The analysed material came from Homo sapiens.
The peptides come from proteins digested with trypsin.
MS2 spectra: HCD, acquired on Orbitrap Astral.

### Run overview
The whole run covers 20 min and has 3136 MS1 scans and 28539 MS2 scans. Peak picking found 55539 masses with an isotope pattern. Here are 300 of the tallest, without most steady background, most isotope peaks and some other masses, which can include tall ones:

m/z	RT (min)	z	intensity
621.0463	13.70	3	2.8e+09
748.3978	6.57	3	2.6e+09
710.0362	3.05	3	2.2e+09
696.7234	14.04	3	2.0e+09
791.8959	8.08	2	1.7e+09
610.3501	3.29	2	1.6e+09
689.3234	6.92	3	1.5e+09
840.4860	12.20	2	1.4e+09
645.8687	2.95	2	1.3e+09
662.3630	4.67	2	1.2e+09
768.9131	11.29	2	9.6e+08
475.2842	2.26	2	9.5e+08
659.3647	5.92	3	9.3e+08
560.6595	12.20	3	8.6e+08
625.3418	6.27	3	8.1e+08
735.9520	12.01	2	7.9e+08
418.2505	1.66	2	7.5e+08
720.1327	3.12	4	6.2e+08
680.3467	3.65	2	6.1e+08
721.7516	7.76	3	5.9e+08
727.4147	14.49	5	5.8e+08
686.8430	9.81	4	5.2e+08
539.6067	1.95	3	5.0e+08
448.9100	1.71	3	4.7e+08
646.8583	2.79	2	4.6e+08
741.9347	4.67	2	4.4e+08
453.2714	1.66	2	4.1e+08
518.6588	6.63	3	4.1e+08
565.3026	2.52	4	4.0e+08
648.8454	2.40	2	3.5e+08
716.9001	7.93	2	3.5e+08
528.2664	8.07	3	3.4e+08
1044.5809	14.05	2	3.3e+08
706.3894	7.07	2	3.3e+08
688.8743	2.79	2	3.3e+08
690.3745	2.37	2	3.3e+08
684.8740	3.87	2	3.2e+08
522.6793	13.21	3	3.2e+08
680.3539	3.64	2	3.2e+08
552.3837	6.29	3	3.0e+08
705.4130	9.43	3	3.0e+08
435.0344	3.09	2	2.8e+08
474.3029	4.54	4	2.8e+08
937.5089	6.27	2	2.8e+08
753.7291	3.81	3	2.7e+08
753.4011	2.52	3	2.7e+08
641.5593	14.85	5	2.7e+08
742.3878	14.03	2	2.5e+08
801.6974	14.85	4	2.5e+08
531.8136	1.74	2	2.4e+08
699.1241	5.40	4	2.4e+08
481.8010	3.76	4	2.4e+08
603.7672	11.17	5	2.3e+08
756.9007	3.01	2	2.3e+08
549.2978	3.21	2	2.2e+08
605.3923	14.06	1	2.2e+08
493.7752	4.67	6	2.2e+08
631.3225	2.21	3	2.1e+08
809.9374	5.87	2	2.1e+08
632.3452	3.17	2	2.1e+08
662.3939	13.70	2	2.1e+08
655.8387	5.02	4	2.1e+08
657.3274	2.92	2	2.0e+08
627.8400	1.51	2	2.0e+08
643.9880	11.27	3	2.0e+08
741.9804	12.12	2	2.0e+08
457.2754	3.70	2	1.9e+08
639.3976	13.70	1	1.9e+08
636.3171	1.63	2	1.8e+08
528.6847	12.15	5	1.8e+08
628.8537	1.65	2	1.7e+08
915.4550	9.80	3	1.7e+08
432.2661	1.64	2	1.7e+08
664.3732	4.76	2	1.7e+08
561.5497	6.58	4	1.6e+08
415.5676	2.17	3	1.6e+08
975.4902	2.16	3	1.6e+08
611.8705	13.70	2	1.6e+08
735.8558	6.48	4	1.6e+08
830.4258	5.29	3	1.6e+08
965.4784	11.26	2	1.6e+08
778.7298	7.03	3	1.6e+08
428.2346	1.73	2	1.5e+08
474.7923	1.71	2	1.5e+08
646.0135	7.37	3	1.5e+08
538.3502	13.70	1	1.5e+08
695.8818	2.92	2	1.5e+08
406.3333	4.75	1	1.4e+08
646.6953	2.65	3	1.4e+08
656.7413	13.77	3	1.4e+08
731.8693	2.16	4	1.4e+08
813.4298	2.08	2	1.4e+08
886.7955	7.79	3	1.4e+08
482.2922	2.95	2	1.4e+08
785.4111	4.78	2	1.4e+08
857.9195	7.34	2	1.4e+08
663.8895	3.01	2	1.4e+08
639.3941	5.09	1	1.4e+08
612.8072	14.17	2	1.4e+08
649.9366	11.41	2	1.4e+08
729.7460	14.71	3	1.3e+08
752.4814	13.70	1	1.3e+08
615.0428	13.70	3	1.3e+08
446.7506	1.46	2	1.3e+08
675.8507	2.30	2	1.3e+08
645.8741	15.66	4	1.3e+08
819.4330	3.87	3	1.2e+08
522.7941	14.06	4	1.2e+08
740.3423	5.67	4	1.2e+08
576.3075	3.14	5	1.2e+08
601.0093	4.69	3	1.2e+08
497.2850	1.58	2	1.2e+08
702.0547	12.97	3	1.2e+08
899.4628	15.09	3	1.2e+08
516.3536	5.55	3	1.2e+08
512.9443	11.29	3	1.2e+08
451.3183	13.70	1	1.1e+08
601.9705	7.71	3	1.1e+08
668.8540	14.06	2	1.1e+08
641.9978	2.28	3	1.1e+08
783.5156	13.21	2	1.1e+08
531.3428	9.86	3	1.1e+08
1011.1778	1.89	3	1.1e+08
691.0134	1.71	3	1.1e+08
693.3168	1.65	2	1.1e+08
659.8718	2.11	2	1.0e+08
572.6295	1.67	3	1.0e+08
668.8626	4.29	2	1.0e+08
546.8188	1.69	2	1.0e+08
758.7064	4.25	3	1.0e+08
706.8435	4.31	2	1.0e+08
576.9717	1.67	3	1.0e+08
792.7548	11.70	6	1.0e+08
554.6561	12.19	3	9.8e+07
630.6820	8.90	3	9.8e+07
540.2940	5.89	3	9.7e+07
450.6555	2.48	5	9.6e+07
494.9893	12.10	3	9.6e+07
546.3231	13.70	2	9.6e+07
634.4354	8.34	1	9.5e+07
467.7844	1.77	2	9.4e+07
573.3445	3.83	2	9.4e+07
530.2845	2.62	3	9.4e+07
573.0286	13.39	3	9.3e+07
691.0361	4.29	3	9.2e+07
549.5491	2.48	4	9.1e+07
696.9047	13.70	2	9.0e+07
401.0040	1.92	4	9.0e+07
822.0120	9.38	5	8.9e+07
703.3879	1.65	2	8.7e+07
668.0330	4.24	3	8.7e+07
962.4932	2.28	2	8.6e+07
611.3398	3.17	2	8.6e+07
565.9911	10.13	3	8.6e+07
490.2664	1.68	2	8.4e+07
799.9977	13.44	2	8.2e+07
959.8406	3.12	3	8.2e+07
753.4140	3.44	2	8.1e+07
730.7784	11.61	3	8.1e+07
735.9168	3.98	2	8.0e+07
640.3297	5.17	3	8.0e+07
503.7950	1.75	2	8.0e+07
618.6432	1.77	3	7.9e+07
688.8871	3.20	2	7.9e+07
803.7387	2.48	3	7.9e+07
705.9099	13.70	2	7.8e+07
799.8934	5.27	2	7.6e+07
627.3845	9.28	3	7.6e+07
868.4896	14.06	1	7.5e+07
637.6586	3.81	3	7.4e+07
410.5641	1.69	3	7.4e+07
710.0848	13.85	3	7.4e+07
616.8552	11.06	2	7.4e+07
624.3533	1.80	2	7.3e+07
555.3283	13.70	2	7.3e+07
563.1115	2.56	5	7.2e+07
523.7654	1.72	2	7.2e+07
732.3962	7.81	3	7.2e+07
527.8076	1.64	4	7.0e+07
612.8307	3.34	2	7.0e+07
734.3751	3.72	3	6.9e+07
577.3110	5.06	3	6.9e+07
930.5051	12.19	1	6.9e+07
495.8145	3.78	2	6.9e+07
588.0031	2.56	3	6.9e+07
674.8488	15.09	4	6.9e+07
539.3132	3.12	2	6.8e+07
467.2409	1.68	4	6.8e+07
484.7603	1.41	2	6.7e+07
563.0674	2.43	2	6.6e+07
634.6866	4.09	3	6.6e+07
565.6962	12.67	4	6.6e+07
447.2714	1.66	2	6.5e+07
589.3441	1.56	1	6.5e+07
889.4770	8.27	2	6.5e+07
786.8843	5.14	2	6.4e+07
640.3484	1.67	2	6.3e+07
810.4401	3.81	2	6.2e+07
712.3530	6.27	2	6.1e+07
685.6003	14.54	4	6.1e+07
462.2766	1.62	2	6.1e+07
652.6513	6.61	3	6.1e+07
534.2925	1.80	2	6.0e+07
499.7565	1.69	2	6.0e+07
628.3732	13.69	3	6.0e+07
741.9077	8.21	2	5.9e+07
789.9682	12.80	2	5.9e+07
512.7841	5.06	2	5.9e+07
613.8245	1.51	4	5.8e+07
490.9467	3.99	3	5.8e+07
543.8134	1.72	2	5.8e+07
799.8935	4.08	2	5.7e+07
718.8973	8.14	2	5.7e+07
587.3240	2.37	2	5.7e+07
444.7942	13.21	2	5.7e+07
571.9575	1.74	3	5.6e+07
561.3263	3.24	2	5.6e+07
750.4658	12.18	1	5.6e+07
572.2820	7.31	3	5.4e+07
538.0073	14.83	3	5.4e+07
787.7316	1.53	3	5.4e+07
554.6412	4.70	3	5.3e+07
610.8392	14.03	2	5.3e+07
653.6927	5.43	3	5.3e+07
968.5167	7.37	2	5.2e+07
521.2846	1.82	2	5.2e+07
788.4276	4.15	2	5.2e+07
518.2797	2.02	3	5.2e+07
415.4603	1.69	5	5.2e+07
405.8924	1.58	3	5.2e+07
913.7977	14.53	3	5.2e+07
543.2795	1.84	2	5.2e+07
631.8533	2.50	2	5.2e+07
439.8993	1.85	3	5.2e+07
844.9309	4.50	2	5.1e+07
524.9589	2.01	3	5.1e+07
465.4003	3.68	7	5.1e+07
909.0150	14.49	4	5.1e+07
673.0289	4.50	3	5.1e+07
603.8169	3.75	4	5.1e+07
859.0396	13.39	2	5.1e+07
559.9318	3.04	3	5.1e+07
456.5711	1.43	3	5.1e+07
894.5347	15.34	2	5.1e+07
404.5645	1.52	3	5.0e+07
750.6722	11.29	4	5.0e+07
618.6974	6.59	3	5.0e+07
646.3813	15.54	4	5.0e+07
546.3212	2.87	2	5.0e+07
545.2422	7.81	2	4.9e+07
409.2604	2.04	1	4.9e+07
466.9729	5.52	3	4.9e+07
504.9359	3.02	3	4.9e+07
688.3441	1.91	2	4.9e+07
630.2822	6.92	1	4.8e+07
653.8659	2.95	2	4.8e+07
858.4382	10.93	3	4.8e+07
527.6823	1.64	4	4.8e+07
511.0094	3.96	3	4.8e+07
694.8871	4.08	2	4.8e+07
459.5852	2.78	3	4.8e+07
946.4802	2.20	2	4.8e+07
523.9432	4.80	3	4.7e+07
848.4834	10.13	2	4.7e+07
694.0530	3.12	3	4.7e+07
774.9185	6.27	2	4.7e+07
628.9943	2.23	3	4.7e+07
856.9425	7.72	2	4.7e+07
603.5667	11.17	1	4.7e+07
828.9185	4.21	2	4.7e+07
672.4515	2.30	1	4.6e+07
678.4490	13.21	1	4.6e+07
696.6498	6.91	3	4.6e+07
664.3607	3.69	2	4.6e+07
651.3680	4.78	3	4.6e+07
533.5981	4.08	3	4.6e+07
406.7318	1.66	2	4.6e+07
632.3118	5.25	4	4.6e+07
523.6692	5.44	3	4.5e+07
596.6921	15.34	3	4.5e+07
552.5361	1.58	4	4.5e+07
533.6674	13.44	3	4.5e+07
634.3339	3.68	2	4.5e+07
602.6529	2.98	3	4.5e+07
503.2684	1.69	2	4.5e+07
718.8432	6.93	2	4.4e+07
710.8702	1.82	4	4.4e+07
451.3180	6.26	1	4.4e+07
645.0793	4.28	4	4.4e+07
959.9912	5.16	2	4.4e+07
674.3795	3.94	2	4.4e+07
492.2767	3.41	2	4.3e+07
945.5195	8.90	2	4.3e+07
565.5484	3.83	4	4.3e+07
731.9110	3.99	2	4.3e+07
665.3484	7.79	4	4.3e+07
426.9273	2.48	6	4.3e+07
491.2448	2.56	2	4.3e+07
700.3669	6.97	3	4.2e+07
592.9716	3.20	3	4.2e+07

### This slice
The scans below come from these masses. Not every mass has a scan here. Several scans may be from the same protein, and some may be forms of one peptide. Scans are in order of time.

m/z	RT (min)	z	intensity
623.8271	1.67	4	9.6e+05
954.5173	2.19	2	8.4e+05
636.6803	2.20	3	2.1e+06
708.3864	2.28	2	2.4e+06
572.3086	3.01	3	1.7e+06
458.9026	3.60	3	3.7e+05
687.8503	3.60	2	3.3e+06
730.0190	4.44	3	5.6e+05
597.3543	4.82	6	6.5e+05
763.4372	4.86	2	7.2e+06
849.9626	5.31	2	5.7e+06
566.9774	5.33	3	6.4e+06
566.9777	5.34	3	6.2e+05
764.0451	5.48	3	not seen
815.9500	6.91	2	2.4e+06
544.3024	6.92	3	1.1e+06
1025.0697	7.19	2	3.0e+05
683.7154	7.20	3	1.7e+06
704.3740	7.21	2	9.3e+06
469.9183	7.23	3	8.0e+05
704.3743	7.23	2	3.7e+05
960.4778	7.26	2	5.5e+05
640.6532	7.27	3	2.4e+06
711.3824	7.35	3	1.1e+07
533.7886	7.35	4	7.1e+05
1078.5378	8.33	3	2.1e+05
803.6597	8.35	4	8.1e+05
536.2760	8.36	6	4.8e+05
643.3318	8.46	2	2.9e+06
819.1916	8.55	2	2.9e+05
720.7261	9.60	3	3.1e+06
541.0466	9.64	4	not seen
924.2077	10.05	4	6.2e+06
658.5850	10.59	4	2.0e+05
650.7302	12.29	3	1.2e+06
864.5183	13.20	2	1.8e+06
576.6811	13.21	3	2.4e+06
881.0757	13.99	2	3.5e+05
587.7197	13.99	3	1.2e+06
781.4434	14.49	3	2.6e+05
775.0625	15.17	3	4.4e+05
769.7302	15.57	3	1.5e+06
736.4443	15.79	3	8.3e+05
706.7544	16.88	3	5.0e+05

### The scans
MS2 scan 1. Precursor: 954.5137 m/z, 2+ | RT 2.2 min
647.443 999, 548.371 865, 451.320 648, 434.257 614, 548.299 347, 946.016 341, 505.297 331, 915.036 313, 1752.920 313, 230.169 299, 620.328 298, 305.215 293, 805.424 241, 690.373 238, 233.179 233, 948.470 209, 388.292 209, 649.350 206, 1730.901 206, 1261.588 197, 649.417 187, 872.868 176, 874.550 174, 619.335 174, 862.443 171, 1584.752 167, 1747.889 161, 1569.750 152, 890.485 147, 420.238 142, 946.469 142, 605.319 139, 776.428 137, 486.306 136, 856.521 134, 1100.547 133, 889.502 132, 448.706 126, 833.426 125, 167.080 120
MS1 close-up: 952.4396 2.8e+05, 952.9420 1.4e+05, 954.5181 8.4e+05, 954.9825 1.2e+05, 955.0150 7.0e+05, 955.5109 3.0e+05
Call: [TMTpro]-EANANGSSPEPVK[TMTpro]
Probability: 0.99
Labelled peaks: 305.215 intact tag; 434.257 b1; 451.320 y1; 505.297 b2; 619.335 b3; 647.443 y3; 690.373 b4; 856.521 y5-NH3; 946.016 parent-NH3²⁺; 948.470 b7; 1261.588 b10

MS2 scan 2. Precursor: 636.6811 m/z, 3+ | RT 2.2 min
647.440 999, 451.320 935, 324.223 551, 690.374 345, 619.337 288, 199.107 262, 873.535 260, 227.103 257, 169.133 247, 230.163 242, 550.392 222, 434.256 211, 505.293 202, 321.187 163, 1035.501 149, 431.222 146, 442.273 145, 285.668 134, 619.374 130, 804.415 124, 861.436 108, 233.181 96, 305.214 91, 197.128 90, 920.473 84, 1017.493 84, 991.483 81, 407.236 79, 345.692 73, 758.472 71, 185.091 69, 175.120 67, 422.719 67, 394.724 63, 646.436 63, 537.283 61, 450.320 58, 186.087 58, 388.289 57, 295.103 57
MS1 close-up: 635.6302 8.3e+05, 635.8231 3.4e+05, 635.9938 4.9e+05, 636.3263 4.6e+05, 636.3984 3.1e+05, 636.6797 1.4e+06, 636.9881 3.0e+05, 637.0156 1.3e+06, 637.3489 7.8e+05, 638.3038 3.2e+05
The same neutral mass as scan 1, in a different charge state and at about the same time. The peaks in common include that scan's b1, b2, b3, b4, y1 and y3.
Call: [TMTpro]-EANANGSSPEPVK[TMTpro]
Probability: 0.99
Labelled peaks: 169.133 int(PV-CO); 185.091 int(SP); 186.087 int(AN); 197.128 int(PV); 199.107 int(PE-CO); 227.103 int(PE); 305.214 intact tag; 324.223 y3²⁺; 434.256 b1; 451.320 y1; 505.293 b2; 550.392 y2; 619.337 b3; 647.440 y3; 690.374 b4; 758.472 y4-H2O; 804.415 b5; 861.436 b6; 873.535 y5; 1017.493 b8-H2O; 1035.501 b8

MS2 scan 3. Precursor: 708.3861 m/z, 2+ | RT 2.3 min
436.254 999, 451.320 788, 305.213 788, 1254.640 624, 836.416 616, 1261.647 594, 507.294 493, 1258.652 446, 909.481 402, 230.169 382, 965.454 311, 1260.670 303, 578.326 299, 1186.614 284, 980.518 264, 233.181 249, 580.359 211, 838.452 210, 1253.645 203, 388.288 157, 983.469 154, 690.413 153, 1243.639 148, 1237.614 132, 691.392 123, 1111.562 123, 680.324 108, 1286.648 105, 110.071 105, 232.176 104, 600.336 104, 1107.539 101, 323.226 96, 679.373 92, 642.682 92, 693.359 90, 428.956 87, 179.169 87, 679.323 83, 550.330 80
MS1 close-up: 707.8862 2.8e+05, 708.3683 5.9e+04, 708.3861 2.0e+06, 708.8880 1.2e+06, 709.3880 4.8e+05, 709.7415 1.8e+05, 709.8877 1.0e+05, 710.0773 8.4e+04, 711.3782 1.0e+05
Call: [TMTpro]-MAAEEEK[TMTpro]
Probability: 0.98
Labelled peaks: 305.213 intact tag; 436.254 b1; 451.320 y1; 507.294 b2; 550.330 a3; 578.326 b3; 580.359 y2; 691.392 y3-H2O; 836.416 b5; 838.452 y4; 909.481 y5; 965.454 b6; 980.518 y6

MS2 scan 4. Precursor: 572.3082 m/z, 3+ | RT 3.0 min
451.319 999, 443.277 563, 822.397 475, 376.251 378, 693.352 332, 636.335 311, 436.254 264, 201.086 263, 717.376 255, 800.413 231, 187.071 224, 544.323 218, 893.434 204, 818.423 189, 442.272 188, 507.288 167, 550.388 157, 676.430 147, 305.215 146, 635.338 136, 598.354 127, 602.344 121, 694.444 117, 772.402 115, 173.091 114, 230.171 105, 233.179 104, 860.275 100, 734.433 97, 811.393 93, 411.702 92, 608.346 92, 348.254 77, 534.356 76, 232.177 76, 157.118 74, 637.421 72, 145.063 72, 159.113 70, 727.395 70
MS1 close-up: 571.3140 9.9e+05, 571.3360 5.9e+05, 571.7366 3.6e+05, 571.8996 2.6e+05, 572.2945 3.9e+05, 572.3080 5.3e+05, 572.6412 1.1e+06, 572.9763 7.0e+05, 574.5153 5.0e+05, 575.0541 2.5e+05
Call: [TMTpro]-APEDTVAEM[Oxidation]K[TMTpro]
Probability: 0.99
Labelled peaks: 305.215 intact tag; 348.254 a1; 376.251 b1; 451.319 y1; 534.356 y2-CH4SO; 598.354 y2; 602.344 b3; 717.376 b4; 727.395 y3; 734.433 y4-CH4SO; 800.413 b5-H2O; 818.423 b5

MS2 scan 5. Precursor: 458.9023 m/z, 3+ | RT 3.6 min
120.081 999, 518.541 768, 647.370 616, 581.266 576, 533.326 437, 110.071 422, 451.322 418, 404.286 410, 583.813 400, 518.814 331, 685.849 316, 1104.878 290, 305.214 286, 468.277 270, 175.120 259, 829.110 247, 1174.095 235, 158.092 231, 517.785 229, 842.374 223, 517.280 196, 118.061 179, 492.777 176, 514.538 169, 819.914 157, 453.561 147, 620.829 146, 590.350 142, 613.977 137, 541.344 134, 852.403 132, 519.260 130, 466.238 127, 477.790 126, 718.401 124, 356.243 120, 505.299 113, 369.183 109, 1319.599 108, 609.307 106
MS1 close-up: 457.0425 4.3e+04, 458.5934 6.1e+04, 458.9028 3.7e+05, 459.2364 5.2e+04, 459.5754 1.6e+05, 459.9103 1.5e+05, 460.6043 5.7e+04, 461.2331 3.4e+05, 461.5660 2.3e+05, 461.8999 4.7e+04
Call: [TMTpro]-VEGGFDQYR
Probability: 0.99
Labelled peaks: 120.081 immonium F; 158.092 y1-NH3; 175.120 y1; 305.214 intact tag; 404.286 b1; 466.238 y3; 533.326 b2; 581.266 y4; 590.350 b3; 647.370 b4; 842.374 y7

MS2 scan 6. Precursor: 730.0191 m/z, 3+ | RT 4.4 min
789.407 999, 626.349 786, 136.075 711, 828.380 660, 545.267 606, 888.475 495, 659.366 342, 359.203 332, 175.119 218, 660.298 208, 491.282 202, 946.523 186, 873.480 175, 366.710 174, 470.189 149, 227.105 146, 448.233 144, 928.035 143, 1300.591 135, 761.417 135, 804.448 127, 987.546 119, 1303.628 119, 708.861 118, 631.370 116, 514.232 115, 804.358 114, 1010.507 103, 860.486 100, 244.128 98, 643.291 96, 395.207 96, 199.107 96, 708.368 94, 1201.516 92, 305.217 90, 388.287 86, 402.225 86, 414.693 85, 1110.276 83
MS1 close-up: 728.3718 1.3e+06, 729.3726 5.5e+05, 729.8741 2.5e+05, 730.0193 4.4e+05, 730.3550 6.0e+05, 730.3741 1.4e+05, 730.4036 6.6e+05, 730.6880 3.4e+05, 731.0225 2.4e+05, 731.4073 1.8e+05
Call: [TMTpro]-ASYYVVSGNDPAN[Deamidated]GEPSR
Probability: 0.99
Labelled peaks: 136.075 immonium Y; 175.119 y1; 244.128 int(VSG); 305.217 intact tag; 359.203 y3; 414.693 y8²⁺; 470.189 int(PAN[Deamidated]GE); 545.267 y5; 626.349 b3; 660.298 y6; 761.417 a4; 789.407 b4; 828.380 y8; 860.486 a5; 888.475 b5; 987.546 b6; 1201.516 y12; 1300.591 y13

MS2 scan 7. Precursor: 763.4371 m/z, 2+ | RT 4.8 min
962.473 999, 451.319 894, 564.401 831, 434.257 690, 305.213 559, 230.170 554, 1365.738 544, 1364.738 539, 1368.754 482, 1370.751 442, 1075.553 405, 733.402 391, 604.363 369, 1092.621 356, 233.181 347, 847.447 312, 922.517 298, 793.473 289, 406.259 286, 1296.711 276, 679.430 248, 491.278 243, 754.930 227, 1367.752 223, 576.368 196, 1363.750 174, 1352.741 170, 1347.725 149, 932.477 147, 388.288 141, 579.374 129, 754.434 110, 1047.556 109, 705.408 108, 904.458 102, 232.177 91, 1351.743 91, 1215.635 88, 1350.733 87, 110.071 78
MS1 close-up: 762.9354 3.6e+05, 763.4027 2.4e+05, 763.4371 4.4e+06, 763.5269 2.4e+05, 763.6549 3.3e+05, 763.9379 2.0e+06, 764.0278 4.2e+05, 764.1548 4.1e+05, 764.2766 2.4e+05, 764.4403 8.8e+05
Call: [TMTpro]-EGLENDLK[TMTpro]
Probability: 0.99
Labelled peaks: 305.213 intact tag; 406.259 a1; 434.257 b1; 451.319 y1; 491.278 b2; 564.401 y2; 576.368 a3; 604.363 b3; 679.430 y3; 705.408 a4; 733.402 b4; 754.434 parent-H2O²⁺; 754.930 parent-NH3²⁺; 793.473 y4; 847.447 b5; 922.517 y5; 962.473 b6; 1047.556 a7; 1075.553 b7; 1092.621 y7

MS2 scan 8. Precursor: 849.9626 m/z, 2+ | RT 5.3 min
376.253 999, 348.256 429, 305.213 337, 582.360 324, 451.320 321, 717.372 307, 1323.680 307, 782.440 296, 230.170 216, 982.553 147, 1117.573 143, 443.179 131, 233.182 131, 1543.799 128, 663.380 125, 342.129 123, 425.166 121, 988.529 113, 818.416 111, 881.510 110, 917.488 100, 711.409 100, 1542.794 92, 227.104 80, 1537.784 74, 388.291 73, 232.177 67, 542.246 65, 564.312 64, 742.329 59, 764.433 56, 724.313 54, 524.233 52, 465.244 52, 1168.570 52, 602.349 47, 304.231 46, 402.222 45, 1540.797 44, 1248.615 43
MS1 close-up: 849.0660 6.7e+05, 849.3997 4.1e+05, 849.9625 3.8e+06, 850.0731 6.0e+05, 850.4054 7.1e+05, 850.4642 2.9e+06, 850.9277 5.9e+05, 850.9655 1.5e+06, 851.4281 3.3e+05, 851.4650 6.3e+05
Relative to scan 4, this peptide measures about 15.99 Da lighter. The peaks in common include that scan's b1, b3, b4, b5 and y1. Moved by the same mass: that scan's y2 to 582.360, y3 to 711.409.
Call: [TMTpro]-APEDTVAEMK[TMTpro]
Probability: 0.99
Labelled peaks: 227.104 int(PE); 305.213 intact tag; 342.129 int(PED); 348.256 a1; 376.253 b1; 443.179 int(PEDT); 451.320 y1; 542.246 int(PEDTV); 582.360 y2; 602.349 b3; 711.409 y3; 717.372 b4; 764.433 y4-H2O; 782.440 y4; 818.416 b5; 881.510 y5; 917.488 b6; 982.553 y6; 988.529 b7; 1117.573 b8; 1248.615 b9; 1323.680 y9

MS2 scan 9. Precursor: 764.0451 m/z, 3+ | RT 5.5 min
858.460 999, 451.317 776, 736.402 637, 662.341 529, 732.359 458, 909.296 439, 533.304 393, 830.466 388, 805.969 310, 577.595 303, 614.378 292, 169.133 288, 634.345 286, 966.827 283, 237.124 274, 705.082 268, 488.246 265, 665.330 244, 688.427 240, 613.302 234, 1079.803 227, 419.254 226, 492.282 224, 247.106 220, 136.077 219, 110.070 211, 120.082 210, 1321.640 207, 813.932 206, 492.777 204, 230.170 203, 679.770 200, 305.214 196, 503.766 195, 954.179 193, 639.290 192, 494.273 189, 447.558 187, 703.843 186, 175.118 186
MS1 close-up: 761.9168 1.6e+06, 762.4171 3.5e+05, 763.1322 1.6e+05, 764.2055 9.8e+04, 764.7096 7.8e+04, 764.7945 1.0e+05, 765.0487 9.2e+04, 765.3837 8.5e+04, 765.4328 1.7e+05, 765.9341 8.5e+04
Call: [TMTpro]-NNEPVM[Oxidation]YTYDEYK[TMTpro]
Probability: 0.98
Labelled peaks: 136.077 immonium Y; 305.214 intact tag; 419.254 b1; 451.317 y1; 533.304 b2; 614.378 y2; 634.345 a3; 662.341 b3; 830.466 a5; 858.460 b5

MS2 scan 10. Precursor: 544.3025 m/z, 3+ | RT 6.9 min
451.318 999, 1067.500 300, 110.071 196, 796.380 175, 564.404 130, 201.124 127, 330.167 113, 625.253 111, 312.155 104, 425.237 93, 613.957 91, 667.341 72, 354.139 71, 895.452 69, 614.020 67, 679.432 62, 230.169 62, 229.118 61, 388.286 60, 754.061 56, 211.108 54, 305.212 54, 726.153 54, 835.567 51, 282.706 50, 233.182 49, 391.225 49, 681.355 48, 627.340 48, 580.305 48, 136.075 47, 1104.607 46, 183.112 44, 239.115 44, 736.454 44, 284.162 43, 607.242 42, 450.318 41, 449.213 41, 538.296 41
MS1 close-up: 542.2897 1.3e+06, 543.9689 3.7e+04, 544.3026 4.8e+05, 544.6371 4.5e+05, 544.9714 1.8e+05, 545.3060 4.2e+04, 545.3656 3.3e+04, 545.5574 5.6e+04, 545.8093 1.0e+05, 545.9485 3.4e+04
Call: [Acetyl]-SVTLHTDVGDIK[TMTpro]
Probability: 0.99
Labelled peaks: 110.071 immonium H; 201.124 a2; 211.108 b2-H2O; 229.118 b2; 239.115 int(HT); 282.706 y2²⁺; 305.212 intact tag; 312.155 b3-H2O; 330.167 b3; 354.139 int(HTD); 425.237 b4-H2O; 451.318 y1; 538.296 parent-H2O³⁺; 564.404 y2; 580.305 b5; 679.432 y3; 681.355 b6; 736.454 y4; 796.380 b7; 895.452 b8; 1067.500 b10

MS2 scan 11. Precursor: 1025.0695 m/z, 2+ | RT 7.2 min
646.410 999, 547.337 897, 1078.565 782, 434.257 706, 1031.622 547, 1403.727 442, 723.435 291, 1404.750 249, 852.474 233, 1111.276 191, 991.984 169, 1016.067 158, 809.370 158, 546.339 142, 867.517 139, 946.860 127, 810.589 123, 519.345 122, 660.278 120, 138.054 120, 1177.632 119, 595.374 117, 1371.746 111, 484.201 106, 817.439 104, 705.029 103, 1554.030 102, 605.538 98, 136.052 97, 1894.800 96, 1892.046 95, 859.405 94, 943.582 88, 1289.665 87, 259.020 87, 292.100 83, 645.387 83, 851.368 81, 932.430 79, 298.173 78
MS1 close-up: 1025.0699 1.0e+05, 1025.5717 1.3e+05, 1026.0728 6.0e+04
Call: [TMTpro]-ELVPEVPEEQGSK[TMTpro]
Probability: 0.99
Labelled peaks: 434.257 b1; 484.201 int(PEEQ); 519.345 a2; 547.337 b2; 595.374 y3; 646.410 b3; 723.435 y4; 852.474 y5; 1016.067 parent-H2O²⁺; 1078.565 y7; 1177.632 y8; 1289.665 y9-NH3; 1403.727 y10

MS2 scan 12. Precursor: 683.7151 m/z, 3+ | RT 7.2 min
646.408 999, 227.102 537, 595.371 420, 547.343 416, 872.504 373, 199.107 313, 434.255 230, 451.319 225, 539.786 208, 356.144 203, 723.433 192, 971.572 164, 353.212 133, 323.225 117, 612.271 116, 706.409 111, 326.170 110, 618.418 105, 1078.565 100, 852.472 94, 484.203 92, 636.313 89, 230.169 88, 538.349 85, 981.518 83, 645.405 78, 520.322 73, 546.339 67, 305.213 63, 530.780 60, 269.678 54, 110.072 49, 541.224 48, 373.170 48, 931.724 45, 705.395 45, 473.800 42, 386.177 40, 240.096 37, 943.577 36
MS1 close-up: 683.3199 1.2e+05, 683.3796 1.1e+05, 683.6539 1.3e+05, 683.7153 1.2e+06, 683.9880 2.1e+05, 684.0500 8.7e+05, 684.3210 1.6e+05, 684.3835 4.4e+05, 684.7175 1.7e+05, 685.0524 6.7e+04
Same neutral mass as scan 11, at another charge and at about the same time. Shared peaks include scan 11's b1, b2, b3, y3, y4, y5 and y7.
Call: [TMTpro]-ELVPEVPEEQGSK[TMTpro]
Probability: 0.99
Labelled peaks: 199.107 int(PE-CO); 227.102 int(PE); 269.678 y2²⁺; 305.213 intact tag; 326.170 int(VPE); 353.212 y4-H2O²⁺; 356.144 int(PEE); 434.255 b1; 451.319 y1; 484.203 int(PEEQ); 530.780 y7-H2O²⁺; 538.349 y2; 539.786 y7²⁺; 541.224 int(PEEQG); 547.343 b2; 595.371 y3; 618.418 a3; 646.408 b3; 706.409 y4-NH3; 723.433 y4; 852.472 y5; 872.504 b5; 943.577 a6; 971.572 b6; 981.518 y6; 1078.565 y7

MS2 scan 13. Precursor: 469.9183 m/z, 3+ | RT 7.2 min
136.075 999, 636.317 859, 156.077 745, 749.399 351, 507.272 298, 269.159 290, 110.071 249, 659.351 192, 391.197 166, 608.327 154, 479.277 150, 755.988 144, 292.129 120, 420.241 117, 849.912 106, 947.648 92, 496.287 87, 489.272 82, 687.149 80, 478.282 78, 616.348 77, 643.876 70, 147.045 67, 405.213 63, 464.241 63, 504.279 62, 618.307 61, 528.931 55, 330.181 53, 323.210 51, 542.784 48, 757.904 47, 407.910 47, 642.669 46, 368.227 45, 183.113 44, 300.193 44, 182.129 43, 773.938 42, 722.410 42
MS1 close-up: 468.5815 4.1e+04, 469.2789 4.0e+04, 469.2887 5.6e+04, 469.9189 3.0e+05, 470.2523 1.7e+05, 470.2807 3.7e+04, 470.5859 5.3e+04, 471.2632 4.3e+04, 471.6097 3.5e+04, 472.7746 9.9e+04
Call: [TMTpro]-DSELYQVLH
Probability: 0.99
Labelled peaks: 110.071 immonium H; 136.075 immonium Y; 156.077 y1; 269.159 y2; 292.129 int(YQ); 330.181 y5²⁺; 368.227 y3; 391.197 int(YQV); 405.213 int(LYQ); 420.241 b1; 464.241 parent-NH3³⁺; 479.277 a2; 496.287 y4; 504.279 int(LYQV); 507.272 b2; 618.307 b3-H2O; 636.317 b3; 659.351 y5; 749.399 b4

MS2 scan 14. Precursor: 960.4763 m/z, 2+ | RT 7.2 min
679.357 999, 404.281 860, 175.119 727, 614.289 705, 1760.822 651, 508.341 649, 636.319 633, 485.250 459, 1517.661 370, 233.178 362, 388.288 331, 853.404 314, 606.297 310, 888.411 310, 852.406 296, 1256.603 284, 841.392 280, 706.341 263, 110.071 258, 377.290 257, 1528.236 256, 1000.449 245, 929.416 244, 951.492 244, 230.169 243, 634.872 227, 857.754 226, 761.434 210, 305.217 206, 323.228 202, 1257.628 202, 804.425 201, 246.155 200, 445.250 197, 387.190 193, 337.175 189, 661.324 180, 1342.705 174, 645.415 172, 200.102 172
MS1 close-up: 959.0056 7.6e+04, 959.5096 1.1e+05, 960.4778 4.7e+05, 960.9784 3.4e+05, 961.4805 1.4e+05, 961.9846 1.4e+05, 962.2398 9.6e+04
Call: [TMTpro]-VMEGTVAAQDEFYR
Probability: 0.90
Labelled peaks: 175.119 y1; 387.190 int(EGTV); 404.281 b1; 485.250 y3; 614.289 y4; 804.425 b5-H2O; 1256.603 y11

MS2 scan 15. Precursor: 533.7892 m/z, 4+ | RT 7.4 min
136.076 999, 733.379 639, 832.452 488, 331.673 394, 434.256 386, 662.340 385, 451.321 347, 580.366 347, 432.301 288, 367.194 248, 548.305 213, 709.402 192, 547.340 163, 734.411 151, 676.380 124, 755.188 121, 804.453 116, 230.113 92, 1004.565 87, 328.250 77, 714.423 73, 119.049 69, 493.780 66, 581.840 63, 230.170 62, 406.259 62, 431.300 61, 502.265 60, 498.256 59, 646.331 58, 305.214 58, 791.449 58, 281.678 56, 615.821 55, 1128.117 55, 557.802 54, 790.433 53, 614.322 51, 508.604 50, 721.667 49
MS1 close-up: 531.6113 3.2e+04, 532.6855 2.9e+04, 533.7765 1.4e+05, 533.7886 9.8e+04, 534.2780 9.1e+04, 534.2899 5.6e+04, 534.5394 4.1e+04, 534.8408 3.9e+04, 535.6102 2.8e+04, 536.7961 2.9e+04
Call: [TMTpro]-EIENLTQQYEEK[TMTpro]
Probability: 0.99
Labelled peaks: 136.076 immonium Y; 230.113 int(TQ); 281.678 y2-H2O²⁺; 305.214 intact tag; 406.259 a1; 434.256 b1; 451.321 y1; 547.340 b2; 580.366 y2; 676.380 b3; 709.402 y3; 790.433 b4; 1004.565 b6

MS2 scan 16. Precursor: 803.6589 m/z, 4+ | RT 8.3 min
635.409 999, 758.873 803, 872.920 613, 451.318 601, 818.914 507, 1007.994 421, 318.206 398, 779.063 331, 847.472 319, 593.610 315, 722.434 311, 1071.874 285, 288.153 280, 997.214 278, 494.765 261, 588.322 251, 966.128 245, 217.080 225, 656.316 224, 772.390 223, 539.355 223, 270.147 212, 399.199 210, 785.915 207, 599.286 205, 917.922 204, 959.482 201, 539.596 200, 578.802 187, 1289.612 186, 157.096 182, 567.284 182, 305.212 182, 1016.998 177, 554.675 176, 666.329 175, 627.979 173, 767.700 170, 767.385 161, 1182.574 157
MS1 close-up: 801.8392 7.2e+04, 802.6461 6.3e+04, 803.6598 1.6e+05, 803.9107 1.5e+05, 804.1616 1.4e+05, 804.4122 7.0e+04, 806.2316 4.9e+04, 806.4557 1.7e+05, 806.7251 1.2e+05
Call: [TMTpro]-DRWPEVSPEDTQSLSLSEESPSK[TMTpro]
Probability: 0.60
Alternatives: another sequence or form (0.40)
Labelled peaks: 270.147 int(SLS-H2O); 288.153 int(SLS); 305.212 intact tag; 318.206 y3²⁺; 451.318 y1; 494.765 b5²⁺; 578.802 b7-H2O²⁺; 635.409 y3; 722.434 y4; 872.920 b12²⁺; 1007.994 b15-NH3²⁺

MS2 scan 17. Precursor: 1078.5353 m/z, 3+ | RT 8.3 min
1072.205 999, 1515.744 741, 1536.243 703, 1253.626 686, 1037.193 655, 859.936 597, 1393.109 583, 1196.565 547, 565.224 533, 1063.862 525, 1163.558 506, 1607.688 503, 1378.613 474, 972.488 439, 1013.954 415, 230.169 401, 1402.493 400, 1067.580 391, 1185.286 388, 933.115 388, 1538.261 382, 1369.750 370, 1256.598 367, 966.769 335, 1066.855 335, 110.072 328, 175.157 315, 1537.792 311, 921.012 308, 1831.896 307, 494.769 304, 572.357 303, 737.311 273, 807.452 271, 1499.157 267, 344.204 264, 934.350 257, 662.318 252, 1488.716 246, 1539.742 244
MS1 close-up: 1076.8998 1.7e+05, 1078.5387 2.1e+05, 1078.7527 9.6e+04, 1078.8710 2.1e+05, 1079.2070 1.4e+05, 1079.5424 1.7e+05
Call: unknown

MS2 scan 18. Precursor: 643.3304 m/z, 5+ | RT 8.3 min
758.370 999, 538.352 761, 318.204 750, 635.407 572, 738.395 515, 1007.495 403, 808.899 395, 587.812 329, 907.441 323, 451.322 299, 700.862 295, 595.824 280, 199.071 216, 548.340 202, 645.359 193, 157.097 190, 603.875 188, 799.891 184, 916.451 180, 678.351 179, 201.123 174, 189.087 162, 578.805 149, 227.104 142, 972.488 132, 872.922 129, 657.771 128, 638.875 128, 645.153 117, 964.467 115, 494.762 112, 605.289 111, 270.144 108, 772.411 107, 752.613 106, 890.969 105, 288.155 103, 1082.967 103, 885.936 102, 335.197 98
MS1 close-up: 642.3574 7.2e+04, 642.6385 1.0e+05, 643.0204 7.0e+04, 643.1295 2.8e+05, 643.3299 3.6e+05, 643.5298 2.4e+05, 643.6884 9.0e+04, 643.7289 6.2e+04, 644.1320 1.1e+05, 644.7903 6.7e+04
Call: [TMTpro]-DRWPEVSPEDTQSLSLSEESPSK[TMTpro] as its M+1 isotope
Probability: 0.90
Labelled peaks: 201.123 int(SL); 227.104 int(PE); 270.144 int(SLS-H2O); 288.155 int(SLS); 318.204 y3²⁺; 451.322 y1; 494.762 b5²⁺; 538.352 y2; 548.340 a2; 578.805 b7-H2O²⁺; 587.812 b7²⁺; 635.407 y3; 700.862 b9²⁺; 758.370 b10²⁺; 799.891 b11-H2O²⁺; 808.899 b11²⁺; 872.922 b12²⁺; 907.441 b13-H2O²⁺; 916.451 b13²⁺; 964.467 b14-NH3²⁺; 1007.495 b15-H2O²⁺

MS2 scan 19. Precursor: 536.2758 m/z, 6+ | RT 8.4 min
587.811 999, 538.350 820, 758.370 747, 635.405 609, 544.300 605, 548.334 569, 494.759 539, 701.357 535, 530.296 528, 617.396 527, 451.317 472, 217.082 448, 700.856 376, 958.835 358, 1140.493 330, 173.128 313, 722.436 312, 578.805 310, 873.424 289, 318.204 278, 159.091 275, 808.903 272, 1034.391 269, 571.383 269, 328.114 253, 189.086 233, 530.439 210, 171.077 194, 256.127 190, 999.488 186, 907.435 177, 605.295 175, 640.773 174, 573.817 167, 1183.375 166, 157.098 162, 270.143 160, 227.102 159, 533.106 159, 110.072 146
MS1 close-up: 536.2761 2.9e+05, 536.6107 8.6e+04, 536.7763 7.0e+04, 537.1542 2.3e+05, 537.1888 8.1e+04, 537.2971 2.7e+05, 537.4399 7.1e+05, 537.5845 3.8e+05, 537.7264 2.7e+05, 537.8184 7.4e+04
Call: [TMTpro]-DRWPEVSPEDTQSLSLSEESPSK[TMTpro] as its M+1 isotope
Probability: 0.90
Labelled peaks: 159.091 immonium W; 189.086 int(DT-CO); 217.082 int(DT); 227.102 int(PE); 318.204 y3²⁺; 451.317 y1; 494.759 b5²⁺; 533.106 parent-H2O⁶⁺; 538.350 y2; 544.300 b6²⁺; 578.805 b7-H2O²⁺; 587.811 b7²⁺; 617.396 y3-H2O; 635.405 y3; 700.856 b9²⁺; 701.357 b9²⁺ iso1; 722.436 y4; 758.370 b10²⁺; 808.903 b11²⁺; 907.435 b13-H2O²⁺

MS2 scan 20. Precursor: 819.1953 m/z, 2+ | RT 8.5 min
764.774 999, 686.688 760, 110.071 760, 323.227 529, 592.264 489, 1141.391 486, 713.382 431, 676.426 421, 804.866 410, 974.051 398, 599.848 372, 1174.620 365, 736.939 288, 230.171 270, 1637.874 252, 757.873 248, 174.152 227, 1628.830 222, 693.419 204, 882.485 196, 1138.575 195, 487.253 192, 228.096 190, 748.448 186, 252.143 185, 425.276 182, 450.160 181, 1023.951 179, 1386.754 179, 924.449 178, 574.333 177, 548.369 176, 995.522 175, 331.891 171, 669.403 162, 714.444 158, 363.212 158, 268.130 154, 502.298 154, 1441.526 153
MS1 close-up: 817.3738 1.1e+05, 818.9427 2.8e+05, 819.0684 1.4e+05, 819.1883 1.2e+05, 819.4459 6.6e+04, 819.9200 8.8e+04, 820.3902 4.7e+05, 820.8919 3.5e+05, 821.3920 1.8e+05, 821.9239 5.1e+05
Call: not identified

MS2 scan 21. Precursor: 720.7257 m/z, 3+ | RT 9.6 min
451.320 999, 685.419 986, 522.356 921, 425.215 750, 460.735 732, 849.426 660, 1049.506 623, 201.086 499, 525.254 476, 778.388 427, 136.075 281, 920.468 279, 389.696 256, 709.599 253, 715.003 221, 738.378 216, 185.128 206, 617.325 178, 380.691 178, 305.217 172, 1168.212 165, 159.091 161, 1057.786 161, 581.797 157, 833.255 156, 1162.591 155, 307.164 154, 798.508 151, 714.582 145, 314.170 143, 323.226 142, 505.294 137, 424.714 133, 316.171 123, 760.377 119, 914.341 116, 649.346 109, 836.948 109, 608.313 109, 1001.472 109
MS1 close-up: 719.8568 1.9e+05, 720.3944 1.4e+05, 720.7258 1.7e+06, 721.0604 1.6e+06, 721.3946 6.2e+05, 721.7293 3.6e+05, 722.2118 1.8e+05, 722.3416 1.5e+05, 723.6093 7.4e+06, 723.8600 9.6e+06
Call: [TMTpro]-AEGSEAAELAEIYAK[TMTpro]
Probability: 0.99
Labelled peaks: 136.075 immonium Y; 185.128 int(LA); 201.086 int(EA); 314.170 int(AEL); 451.320 y1; 505.294 b2; 522.356 y2; 649.346 b4; 685.419 y3; 760.377 b5-H2O; 778.388 b5; 798.508 y4; 849.426 b6; 920.468 b7; 1049.506 b8; 1162.591 b9

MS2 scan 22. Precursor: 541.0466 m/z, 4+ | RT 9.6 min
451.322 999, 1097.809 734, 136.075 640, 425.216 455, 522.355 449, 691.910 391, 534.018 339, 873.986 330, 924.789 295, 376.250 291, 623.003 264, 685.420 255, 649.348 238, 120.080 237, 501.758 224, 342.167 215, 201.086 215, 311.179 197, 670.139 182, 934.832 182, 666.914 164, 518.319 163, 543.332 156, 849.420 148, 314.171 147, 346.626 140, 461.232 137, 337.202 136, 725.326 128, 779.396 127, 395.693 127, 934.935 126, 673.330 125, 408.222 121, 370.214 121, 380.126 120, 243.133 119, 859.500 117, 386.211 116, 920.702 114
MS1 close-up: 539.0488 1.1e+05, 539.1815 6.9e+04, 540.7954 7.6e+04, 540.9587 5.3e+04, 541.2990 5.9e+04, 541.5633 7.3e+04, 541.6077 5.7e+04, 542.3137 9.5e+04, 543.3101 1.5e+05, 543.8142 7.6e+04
Call: [TMTpro]-AEGSEAAELAEIYAK[TMTpro] as its M+1 isotope
Probability: 0.99
Labelled peaks: 136.075 immonium Y; 314.171 int(AEL); 376.250 b1; 451.322 y1; 522.355 y2; 649.348 b4; 685.420 y3; 691.910 y10²⁺; 849.420 b6

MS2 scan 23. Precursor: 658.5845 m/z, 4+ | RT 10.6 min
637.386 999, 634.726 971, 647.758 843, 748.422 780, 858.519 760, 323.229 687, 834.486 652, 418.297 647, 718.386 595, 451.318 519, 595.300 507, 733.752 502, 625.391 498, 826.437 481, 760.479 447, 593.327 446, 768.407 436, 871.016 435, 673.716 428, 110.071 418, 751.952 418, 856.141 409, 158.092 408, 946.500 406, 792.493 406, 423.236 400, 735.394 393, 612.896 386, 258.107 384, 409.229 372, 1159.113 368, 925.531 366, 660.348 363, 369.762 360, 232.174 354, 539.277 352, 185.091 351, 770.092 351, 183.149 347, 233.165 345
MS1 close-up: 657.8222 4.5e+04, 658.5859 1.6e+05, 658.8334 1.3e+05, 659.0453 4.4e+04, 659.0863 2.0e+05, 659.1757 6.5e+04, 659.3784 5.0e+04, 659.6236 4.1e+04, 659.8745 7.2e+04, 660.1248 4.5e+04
Call: [TMTpro]-LC[Carbamidomethyl]R[Deamidated]VEQDLAMGTDAEGEK[TMTpro]
Probability: 0.35
Alternatives: another sequence or form (0.65)
Labelled peaks: 258.107 int(AEG); 409.229 b4-NH3²⁺; 418.297 b1; 451.318 y1; 637.386 y3; 660.348 b8²⁺; 718.386 b3-NH3; 834.486 b4; 946.500 b5-NH3

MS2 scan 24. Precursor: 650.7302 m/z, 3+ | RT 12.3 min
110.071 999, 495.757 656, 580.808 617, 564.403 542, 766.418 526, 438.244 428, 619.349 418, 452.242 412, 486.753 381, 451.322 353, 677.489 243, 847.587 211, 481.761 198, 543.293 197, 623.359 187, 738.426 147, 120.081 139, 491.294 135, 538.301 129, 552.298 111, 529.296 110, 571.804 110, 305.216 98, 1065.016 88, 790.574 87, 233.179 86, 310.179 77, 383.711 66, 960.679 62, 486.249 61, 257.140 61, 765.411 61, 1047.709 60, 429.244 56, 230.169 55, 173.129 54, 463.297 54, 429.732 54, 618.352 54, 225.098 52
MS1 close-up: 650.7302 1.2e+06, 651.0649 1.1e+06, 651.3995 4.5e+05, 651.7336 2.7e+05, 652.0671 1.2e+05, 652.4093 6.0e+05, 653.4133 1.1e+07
Call: [TMTpro]-WQFHSIGLILK[TMTpro]
Probability: 0.99
Labelled peaks: 110.071 immonium H; 120.081 immonium F; 225.098 int(HS); 305.216 intact tag; 451.322 y1; 452.242 b4²⁺; 463.297 a1; 486.753 b5-H2O²⁺; 491.294 b1; 495.757 b5²⁺; 543.293 b6-H2O²⁺; 552.298 b6²⁺; 564.403 y2; 571.804 b7-H2O²⁺; 580.808 b7²⁺; 619.349 b2; 677.489 y3; 738.426 a3; 766.418 b3; 790.574 y4; 847.587 y5; 960.679 y6; 1047.709 y7

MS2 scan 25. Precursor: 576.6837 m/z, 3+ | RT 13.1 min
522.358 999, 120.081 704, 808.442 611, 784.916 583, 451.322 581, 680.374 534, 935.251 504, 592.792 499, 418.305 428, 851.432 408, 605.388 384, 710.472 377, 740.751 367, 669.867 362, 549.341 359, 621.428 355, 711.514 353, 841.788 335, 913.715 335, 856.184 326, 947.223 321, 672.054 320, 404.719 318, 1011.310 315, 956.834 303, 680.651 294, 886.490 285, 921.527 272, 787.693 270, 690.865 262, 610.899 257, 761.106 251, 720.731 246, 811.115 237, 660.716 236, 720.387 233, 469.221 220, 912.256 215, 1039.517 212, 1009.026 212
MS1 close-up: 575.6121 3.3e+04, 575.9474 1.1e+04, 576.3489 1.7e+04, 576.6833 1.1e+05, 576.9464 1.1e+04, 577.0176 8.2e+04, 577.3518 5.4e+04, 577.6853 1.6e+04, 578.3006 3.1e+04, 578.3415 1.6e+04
Call: [TMTpro]-IMMQLVSVAK[TMTpro]
Probability: 0.99
Labelled peaks: 418.305 b1; 451.322 y1; 522.358 y2; 549.341 b2; 621.428 y3; 808.442 b4; 921.527 b5

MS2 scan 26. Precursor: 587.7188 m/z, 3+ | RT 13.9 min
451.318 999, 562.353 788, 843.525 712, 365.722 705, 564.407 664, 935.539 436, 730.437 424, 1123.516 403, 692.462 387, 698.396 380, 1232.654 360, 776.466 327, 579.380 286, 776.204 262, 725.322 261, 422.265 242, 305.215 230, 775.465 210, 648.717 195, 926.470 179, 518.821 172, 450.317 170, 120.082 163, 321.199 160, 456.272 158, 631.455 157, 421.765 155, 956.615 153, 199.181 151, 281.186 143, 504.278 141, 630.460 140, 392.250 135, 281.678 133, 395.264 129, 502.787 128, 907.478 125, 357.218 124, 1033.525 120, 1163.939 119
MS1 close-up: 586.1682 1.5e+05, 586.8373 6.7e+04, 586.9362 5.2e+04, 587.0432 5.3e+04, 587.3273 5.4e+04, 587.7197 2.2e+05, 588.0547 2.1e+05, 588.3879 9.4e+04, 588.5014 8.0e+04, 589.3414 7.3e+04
Call: [TMTpro]-SLGPALLLLQK[TMTpro]
Probability: 0.99
Labelled peaks: 281.678 y2-NH3²⁺; 305.215 intact tag; 392.250 b1; 395.264 int(PALL); 451.318 y1; 562.353 b3; 579.380 y2; 692.462 y3; 730.437 b5; 843.525 b6; 956.615 b7

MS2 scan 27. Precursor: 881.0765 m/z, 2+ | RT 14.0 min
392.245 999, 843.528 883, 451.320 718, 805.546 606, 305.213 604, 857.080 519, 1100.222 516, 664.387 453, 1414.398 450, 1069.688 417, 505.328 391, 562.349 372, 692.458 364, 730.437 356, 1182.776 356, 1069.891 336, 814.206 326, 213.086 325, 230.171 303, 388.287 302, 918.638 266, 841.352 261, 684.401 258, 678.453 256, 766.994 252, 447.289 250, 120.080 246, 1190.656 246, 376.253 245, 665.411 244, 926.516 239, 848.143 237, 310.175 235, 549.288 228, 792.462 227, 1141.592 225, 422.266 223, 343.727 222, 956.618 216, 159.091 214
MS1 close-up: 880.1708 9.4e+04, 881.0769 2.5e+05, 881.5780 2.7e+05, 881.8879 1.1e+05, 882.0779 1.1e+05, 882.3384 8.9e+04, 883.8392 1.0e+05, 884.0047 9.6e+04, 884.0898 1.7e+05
The same neutral mass as scan 26, in a different charge state and at about the same time. Recurring here: that scan's b1, b3, b5, b6, b7, y1 and y3.
Call: [TMTpro]-SLGPALLLLQK[TMTpro]
Probability: 0.99
Labelled peaks: 305.213 intact tag; 392.245 b1; 451.320 y1; 505.328 b2; 562.349 b3; 692.458 y3; 730.437 b5; 805.546 y4; 843.528 b6; 918.638 y5; 956.618 b7; 1069.688 b8; 1182.776 b9

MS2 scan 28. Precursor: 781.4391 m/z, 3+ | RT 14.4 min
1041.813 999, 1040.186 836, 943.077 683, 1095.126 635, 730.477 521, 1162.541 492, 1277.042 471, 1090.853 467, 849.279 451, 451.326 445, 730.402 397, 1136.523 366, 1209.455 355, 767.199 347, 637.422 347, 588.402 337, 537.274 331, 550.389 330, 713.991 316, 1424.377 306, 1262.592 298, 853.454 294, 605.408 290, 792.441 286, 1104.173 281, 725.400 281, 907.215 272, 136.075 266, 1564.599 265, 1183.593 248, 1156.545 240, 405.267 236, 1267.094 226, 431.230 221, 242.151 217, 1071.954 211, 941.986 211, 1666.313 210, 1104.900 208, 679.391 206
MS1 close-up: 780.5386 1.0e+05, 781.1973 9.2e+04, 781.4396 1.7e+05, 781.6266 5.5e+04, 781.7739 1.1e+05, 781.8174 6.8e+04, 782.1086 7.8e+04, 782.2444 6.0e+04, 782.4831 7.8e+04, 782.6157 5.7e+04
Call: [TMTpro]-FC[Carbamidomethyl]LQYGAALIYTSVK[TMTpro]
Probability: 0.90
Labelled peaks: 136.075 immonium Y; 451.326 y1; 550.389 y2; 637.422 y3; 725.400 b3; 853.454 b4

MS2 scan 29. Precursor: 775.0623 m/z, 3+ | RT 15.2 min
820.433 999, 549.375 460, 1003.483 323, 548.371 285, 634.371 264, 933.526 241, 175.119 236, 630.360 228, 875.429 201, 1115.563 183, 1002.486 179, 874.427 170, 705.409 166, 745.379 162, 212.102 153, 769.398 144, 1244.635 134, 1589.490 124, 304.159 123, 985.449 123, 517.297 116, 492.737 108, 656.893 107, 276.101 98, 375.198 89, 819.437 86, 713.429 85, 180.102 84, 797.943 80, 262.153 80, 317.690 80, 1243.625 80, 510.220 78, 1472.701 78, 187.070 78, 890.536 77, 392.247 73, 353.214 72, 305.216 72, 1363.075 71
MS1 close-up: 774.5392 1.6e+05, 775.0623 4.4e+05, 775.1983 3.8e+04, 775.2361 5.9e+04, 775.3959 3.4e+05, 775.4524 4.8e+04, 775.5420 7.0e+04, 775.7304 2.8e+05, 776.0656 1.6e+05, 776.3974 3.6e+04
Call: [TMTpro]-SLEADLM[Oxidation]QLQEDLAAAER
Probability: 0.99
Labelled peaks: 175.119 y1; 187.070 int(AD); 276.101 int(M[Oxidation]Q); 304.159 y2; 305.216 intact tag; 375.198 y3; 392.247 b1; 492.737 y9-H2O²⁺; 630.360 y6; 634.371 b3; 705.409 b4; 745.379 y7; 769.398 parent-NH3³⁺; 820.433 b5; 874.427 y8; 933.526 b6; 985.449 y9-NH3; 1002.486 y9; 1115.563 y10; 1243.625 y11

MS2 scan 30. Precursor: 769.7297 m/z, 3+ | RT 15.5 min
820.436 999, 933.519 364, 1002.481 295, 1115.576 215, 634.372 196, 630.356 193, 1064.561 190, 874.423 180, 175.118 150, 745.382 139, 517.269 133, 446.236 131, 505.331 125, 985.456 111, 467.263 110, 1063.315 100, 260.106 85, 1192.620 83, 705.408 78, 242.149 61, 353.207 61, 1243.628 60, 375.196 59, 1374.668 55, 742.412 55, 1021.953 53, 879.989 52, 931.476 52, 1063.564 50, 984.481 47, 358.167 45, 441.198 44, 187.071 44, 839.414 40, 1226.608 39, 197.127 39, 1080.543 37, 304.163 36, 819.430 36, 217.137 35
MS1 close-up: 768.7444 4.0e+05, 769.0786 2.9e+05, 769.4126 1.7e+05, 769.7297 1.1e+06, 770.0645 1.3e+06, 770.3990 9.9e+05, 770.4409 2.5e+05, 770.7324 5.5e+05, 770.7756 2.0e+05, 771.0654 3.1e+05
Compared with scan 29, the neutral mass is about 16.00 Da lighter. Recurring here: scan 29's y2, y3, y6, y7, y8, y9, y10 and y11.
Call: [TMTpro]-SLEADLMQLQEDLAAAER
Probability: 0.99
Labelled peaks: 175.118 y1; 187.071 int(AD); 242.149 int(QL); 260.106 int(MQ); 304.163 y2; 358.167 y3-NH3; 375.196 y3; 446.236 y4; 505.331 b2; 517.269 y5; 630.356 y6; 634.372 b3; 705.408 b4; 745.382 y7; 820.436 b5; 874.423 y8; 933.519 b6; 984.481 y9-H2O; 985.456 y9-NH3; 1002.481 y9; 1064.561 b7; 1115.576 y10; 1192.620 b8; 1226.608 y11-NH3; 1243.628 y11; 1374.668 y12

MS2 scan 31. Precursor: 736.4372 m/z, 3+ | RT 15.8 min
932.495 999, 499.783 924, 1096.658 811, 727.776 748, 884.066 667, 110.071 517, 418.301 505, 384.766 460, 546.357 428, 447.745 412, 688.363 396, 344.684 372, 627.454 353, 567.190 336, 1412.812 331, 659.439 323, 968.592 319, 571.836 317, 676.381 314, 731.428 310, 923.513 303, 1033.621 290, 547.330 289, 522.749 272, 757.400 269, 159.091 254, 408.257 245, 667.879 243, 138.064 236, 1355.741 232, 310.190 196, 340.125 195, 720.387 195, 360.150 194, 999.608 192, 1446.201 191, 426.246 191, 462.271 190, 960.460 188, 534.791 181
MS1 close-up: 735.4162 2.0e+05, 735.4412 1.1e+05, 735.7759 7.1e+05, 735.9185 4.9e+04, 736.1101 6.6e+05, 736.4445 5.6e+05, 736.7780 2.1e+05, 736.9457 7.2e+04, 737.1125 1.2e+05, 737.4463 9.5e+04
Call: [TMTpro]-IQLHSDLPWWLILIR
Probability: 0.99
Labelled peaks: 110.071 immonium H; 159.091 immonium W; 340.125 int(HSD); 418.301 b1; 499.783 b6²⁺; 546.357 b2; 627.454 y5; 659.439 b3; 999.608 y7; 1096.658 y8

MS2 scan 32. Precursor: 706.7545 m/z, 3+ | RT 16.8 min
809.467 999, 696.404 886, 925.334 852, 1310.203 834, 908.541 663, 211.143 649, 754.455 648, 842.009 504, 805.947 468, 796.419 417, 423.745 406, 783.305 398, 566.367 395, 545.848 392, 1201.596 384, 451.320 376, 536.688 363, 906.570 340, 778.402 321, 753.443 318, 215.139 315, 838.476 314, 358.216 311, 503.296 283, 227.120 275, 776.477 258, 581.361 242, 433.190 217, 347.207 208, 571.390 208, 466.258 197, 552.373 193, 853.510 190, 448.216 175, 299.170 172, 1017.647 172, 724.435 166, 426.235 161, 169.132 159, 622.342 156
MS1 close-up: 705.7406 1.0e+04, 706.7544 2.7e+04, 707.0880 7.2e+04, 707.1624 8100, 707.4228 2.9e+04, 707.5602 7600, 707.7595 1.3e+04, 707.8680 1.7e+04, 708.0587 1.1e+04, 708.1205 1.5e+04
Call: [TMTpro]-YIDIVPLFVAMTK[TMTpro]
Probability: 0.99
Labelled peaks: 451.320 y1; 552.373 y2; 581.361 b2; 754.455 y4; 809.467 b4; 853.510 y5; 908.541 b5

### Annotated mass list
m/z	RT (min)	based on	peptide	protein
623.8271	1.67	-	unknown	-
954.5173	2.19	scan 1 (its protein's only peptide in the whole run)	[TMTpro]-EANANGSSPEPVK[TMTpro]	MAP7D1 (rests on one peptide)
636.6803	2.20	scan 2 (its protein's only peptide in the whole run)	[TMTpro]-EANANGSSPEPVK[TMTpro]	MAP7D1 (rests on one peptide)
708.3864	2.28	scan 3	[TMTpro]-MAAEEEK[TMTpro]	ADSL
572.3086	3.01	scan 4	[TMTpro]-APEDTVAEM[Oxidation]K[TMTpro]	MAP1A
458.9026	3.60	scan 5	[TMTpro]-VEGGFDQYR	ABCF3
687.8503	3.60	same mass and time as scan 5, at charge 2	[TMTpro]-VEGGFDQYR	ABCF3
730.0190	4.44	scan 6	[TMTpro]-ASYYVVSGNDPAN[Deamidated]GEPSR	MAP1A
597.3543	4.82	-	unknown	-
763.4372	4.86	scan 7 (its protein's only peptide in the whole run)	[TMTpro]-EGLENDLK[TMTpro]	PDCD6IP (rests on one peptide)
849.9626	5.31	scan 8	[TMTpro]-APEDTVAEMK[TMTpro]	MAP1A
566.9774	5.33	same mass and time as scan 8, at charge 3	[TMTpro]-APEDTVAEMK[TMTpro]	MAP1A
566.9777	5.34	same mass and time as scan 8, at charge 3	[TMTpro]-APEDTVAEMK[TMTpro]	MAP1A
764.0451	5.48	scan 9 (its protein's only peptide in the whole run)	[TMTpro]-NNEPVM[Oxidation]YTYDEYK[TMTpro]	COL8A1 (rests on one peptide)
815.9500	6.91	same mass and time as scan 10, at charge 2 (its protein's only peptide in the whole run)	[Acetyl]-SVTLHTDVGDIK[TMTpro]	PPIL3 (rests on one peptide)
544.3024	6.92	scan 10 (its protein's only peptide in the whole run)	[Acetyl]-SVTLHTDVGDIK[TMTpro]	PPIL3 (rests on one peptide)
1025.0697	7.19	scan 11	[TMTpro]-ELVPEVPEEQGSK[TMTpro]	MAP1A
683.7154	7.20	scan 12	[TMTpro]-ELVPEVPEEQGSK[TMTpro]	MAP1A
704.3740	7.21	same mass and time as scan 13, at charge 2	[TMTpro]-DSELYQVLH	DPYSL5
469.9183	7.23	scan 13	[TMTpro]-DSELYQVLH	DPYSL5
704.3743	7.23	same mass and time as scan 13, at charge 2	[TMTpro]-DSELYQVLH	DPYSL5
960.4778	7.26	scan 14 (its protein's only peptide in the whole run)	[TMTpro]-VMEGTVAAQDEFYR	CSK (rests on one peptide)
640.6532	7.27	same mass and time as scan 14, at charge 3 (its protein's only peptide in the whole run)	[TMTpro]-VMEGTVAAQDEFYR	CSK (rests on one peptide)
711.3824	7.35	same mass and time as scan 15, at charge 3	[TMTpro]-EIENLTQQYEEK[TMTpro]	MYH11
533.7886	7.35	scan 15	[TMTpro]-EIENLTQQYEEK[TMTpro]	MYH11
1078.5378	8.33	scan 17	unknown	-
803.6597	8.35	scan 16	[TMTpro]-DRWPEVSPEDTQSLSLSEESPSK[TMTpro] (uncertain)	MAP1A, if the peptide is right
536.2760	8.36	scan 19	[TMTpro]-DRWPEVSPEDTQSLSLSEESPSK[TMTpro] as its M+1 isotope	MAP1A
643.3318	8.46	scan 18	[TMTpro]-DRWPEVSPEDTQSLSLSEESPSK[TMTpro] as its M+1 isotope	MAP1A
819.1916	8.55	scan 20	unknown	-
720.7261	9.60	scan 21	[TMTpro]-AEGSEAAELAEIYAK[TMTpro]	ABCF3
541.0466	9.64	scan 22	[TMTpro]-AEGSEAAELAEIYAK[TMTpro] as its M+1 isotope	ABCF3
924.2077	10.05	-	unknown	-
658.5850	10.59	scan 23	[TMTpro]-LC[Carbamidomethyl]R[Deamidated]VEQDLAMGTDAEGEK[TMTpro] (only a guess)	STXBP1, if the peptide is right
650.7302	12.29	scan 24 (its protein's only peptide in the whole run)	[TMTpro]-WQFHSIGLILK[TMTpro]	RALGAPA1 (rests on one peptide)
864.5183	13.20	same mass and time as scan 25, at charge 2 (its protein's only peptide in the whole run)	[TMTpro]-IMMQLVSVAK[TMTpro]	DOP1B (rests on one peptide)
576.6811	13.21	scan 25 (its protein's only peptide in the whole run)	[TMTpro]-IMMQLVSVAK[TMTpro]	DOP1B (rests on one peptide)
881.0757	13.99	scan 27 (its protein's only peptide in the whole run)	[TMTpro]-SLGPALLLLQK[TMTpro]	MMP9 (rests on one peptide)
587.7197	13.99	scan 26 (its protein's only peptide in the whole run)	[TMTpro]-SLGPALLLLQK[TMTpro]	MMP9 (rests on one peptide)
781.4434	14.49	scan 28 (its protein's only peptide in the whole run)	[TMTpro]-FC[Carbamidomethyl]LQYGAALIYTSVK[TMTpro]	DYNC1LI2 (or a close relative) (rests on one peptide)
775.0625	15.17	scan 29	[TMTpro]-SLEADLM[Oxidation]QLQEDLAAAER	MYH11
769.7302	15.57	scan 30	[TMTpro]-SLEADLMQLQEDLAAAER	MYH11
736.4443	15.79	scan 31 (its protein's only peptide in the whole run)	[TMTpro]-IQLHSDLPWWLILIR	INPP5F (rests on one peptide)
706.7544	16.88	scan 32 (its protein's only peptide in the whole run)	[TMTpro]-YIDIVPLFVAMTK[TMTpro]	WDR35 (rests on one peptide)

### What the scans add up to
- Scans 4, 6, 8, 11, 12, 18 and 19: 4 peptides of Microtubule-associated protein 1A (MAP1A, P78559). These scans cover residues 594-606, 1184-1206, 1510-1519 and 2717-2734 of its 2803 residues. Scan 16 may belong here too.
- Scans 5, 21 and 22: 2 peptides of ATP-binding cassette sub-family F member 3 (ABCF3, Q9NUQ8). These scans cover residues 280-294 and 688-696 of its 709 residues.
- Scans 15, 29 and 30: 2 peptides of Myosin-11 (MYH11, P35749). These scans cover residues 1400-1411 and 1684-1701 of its 1972 residues.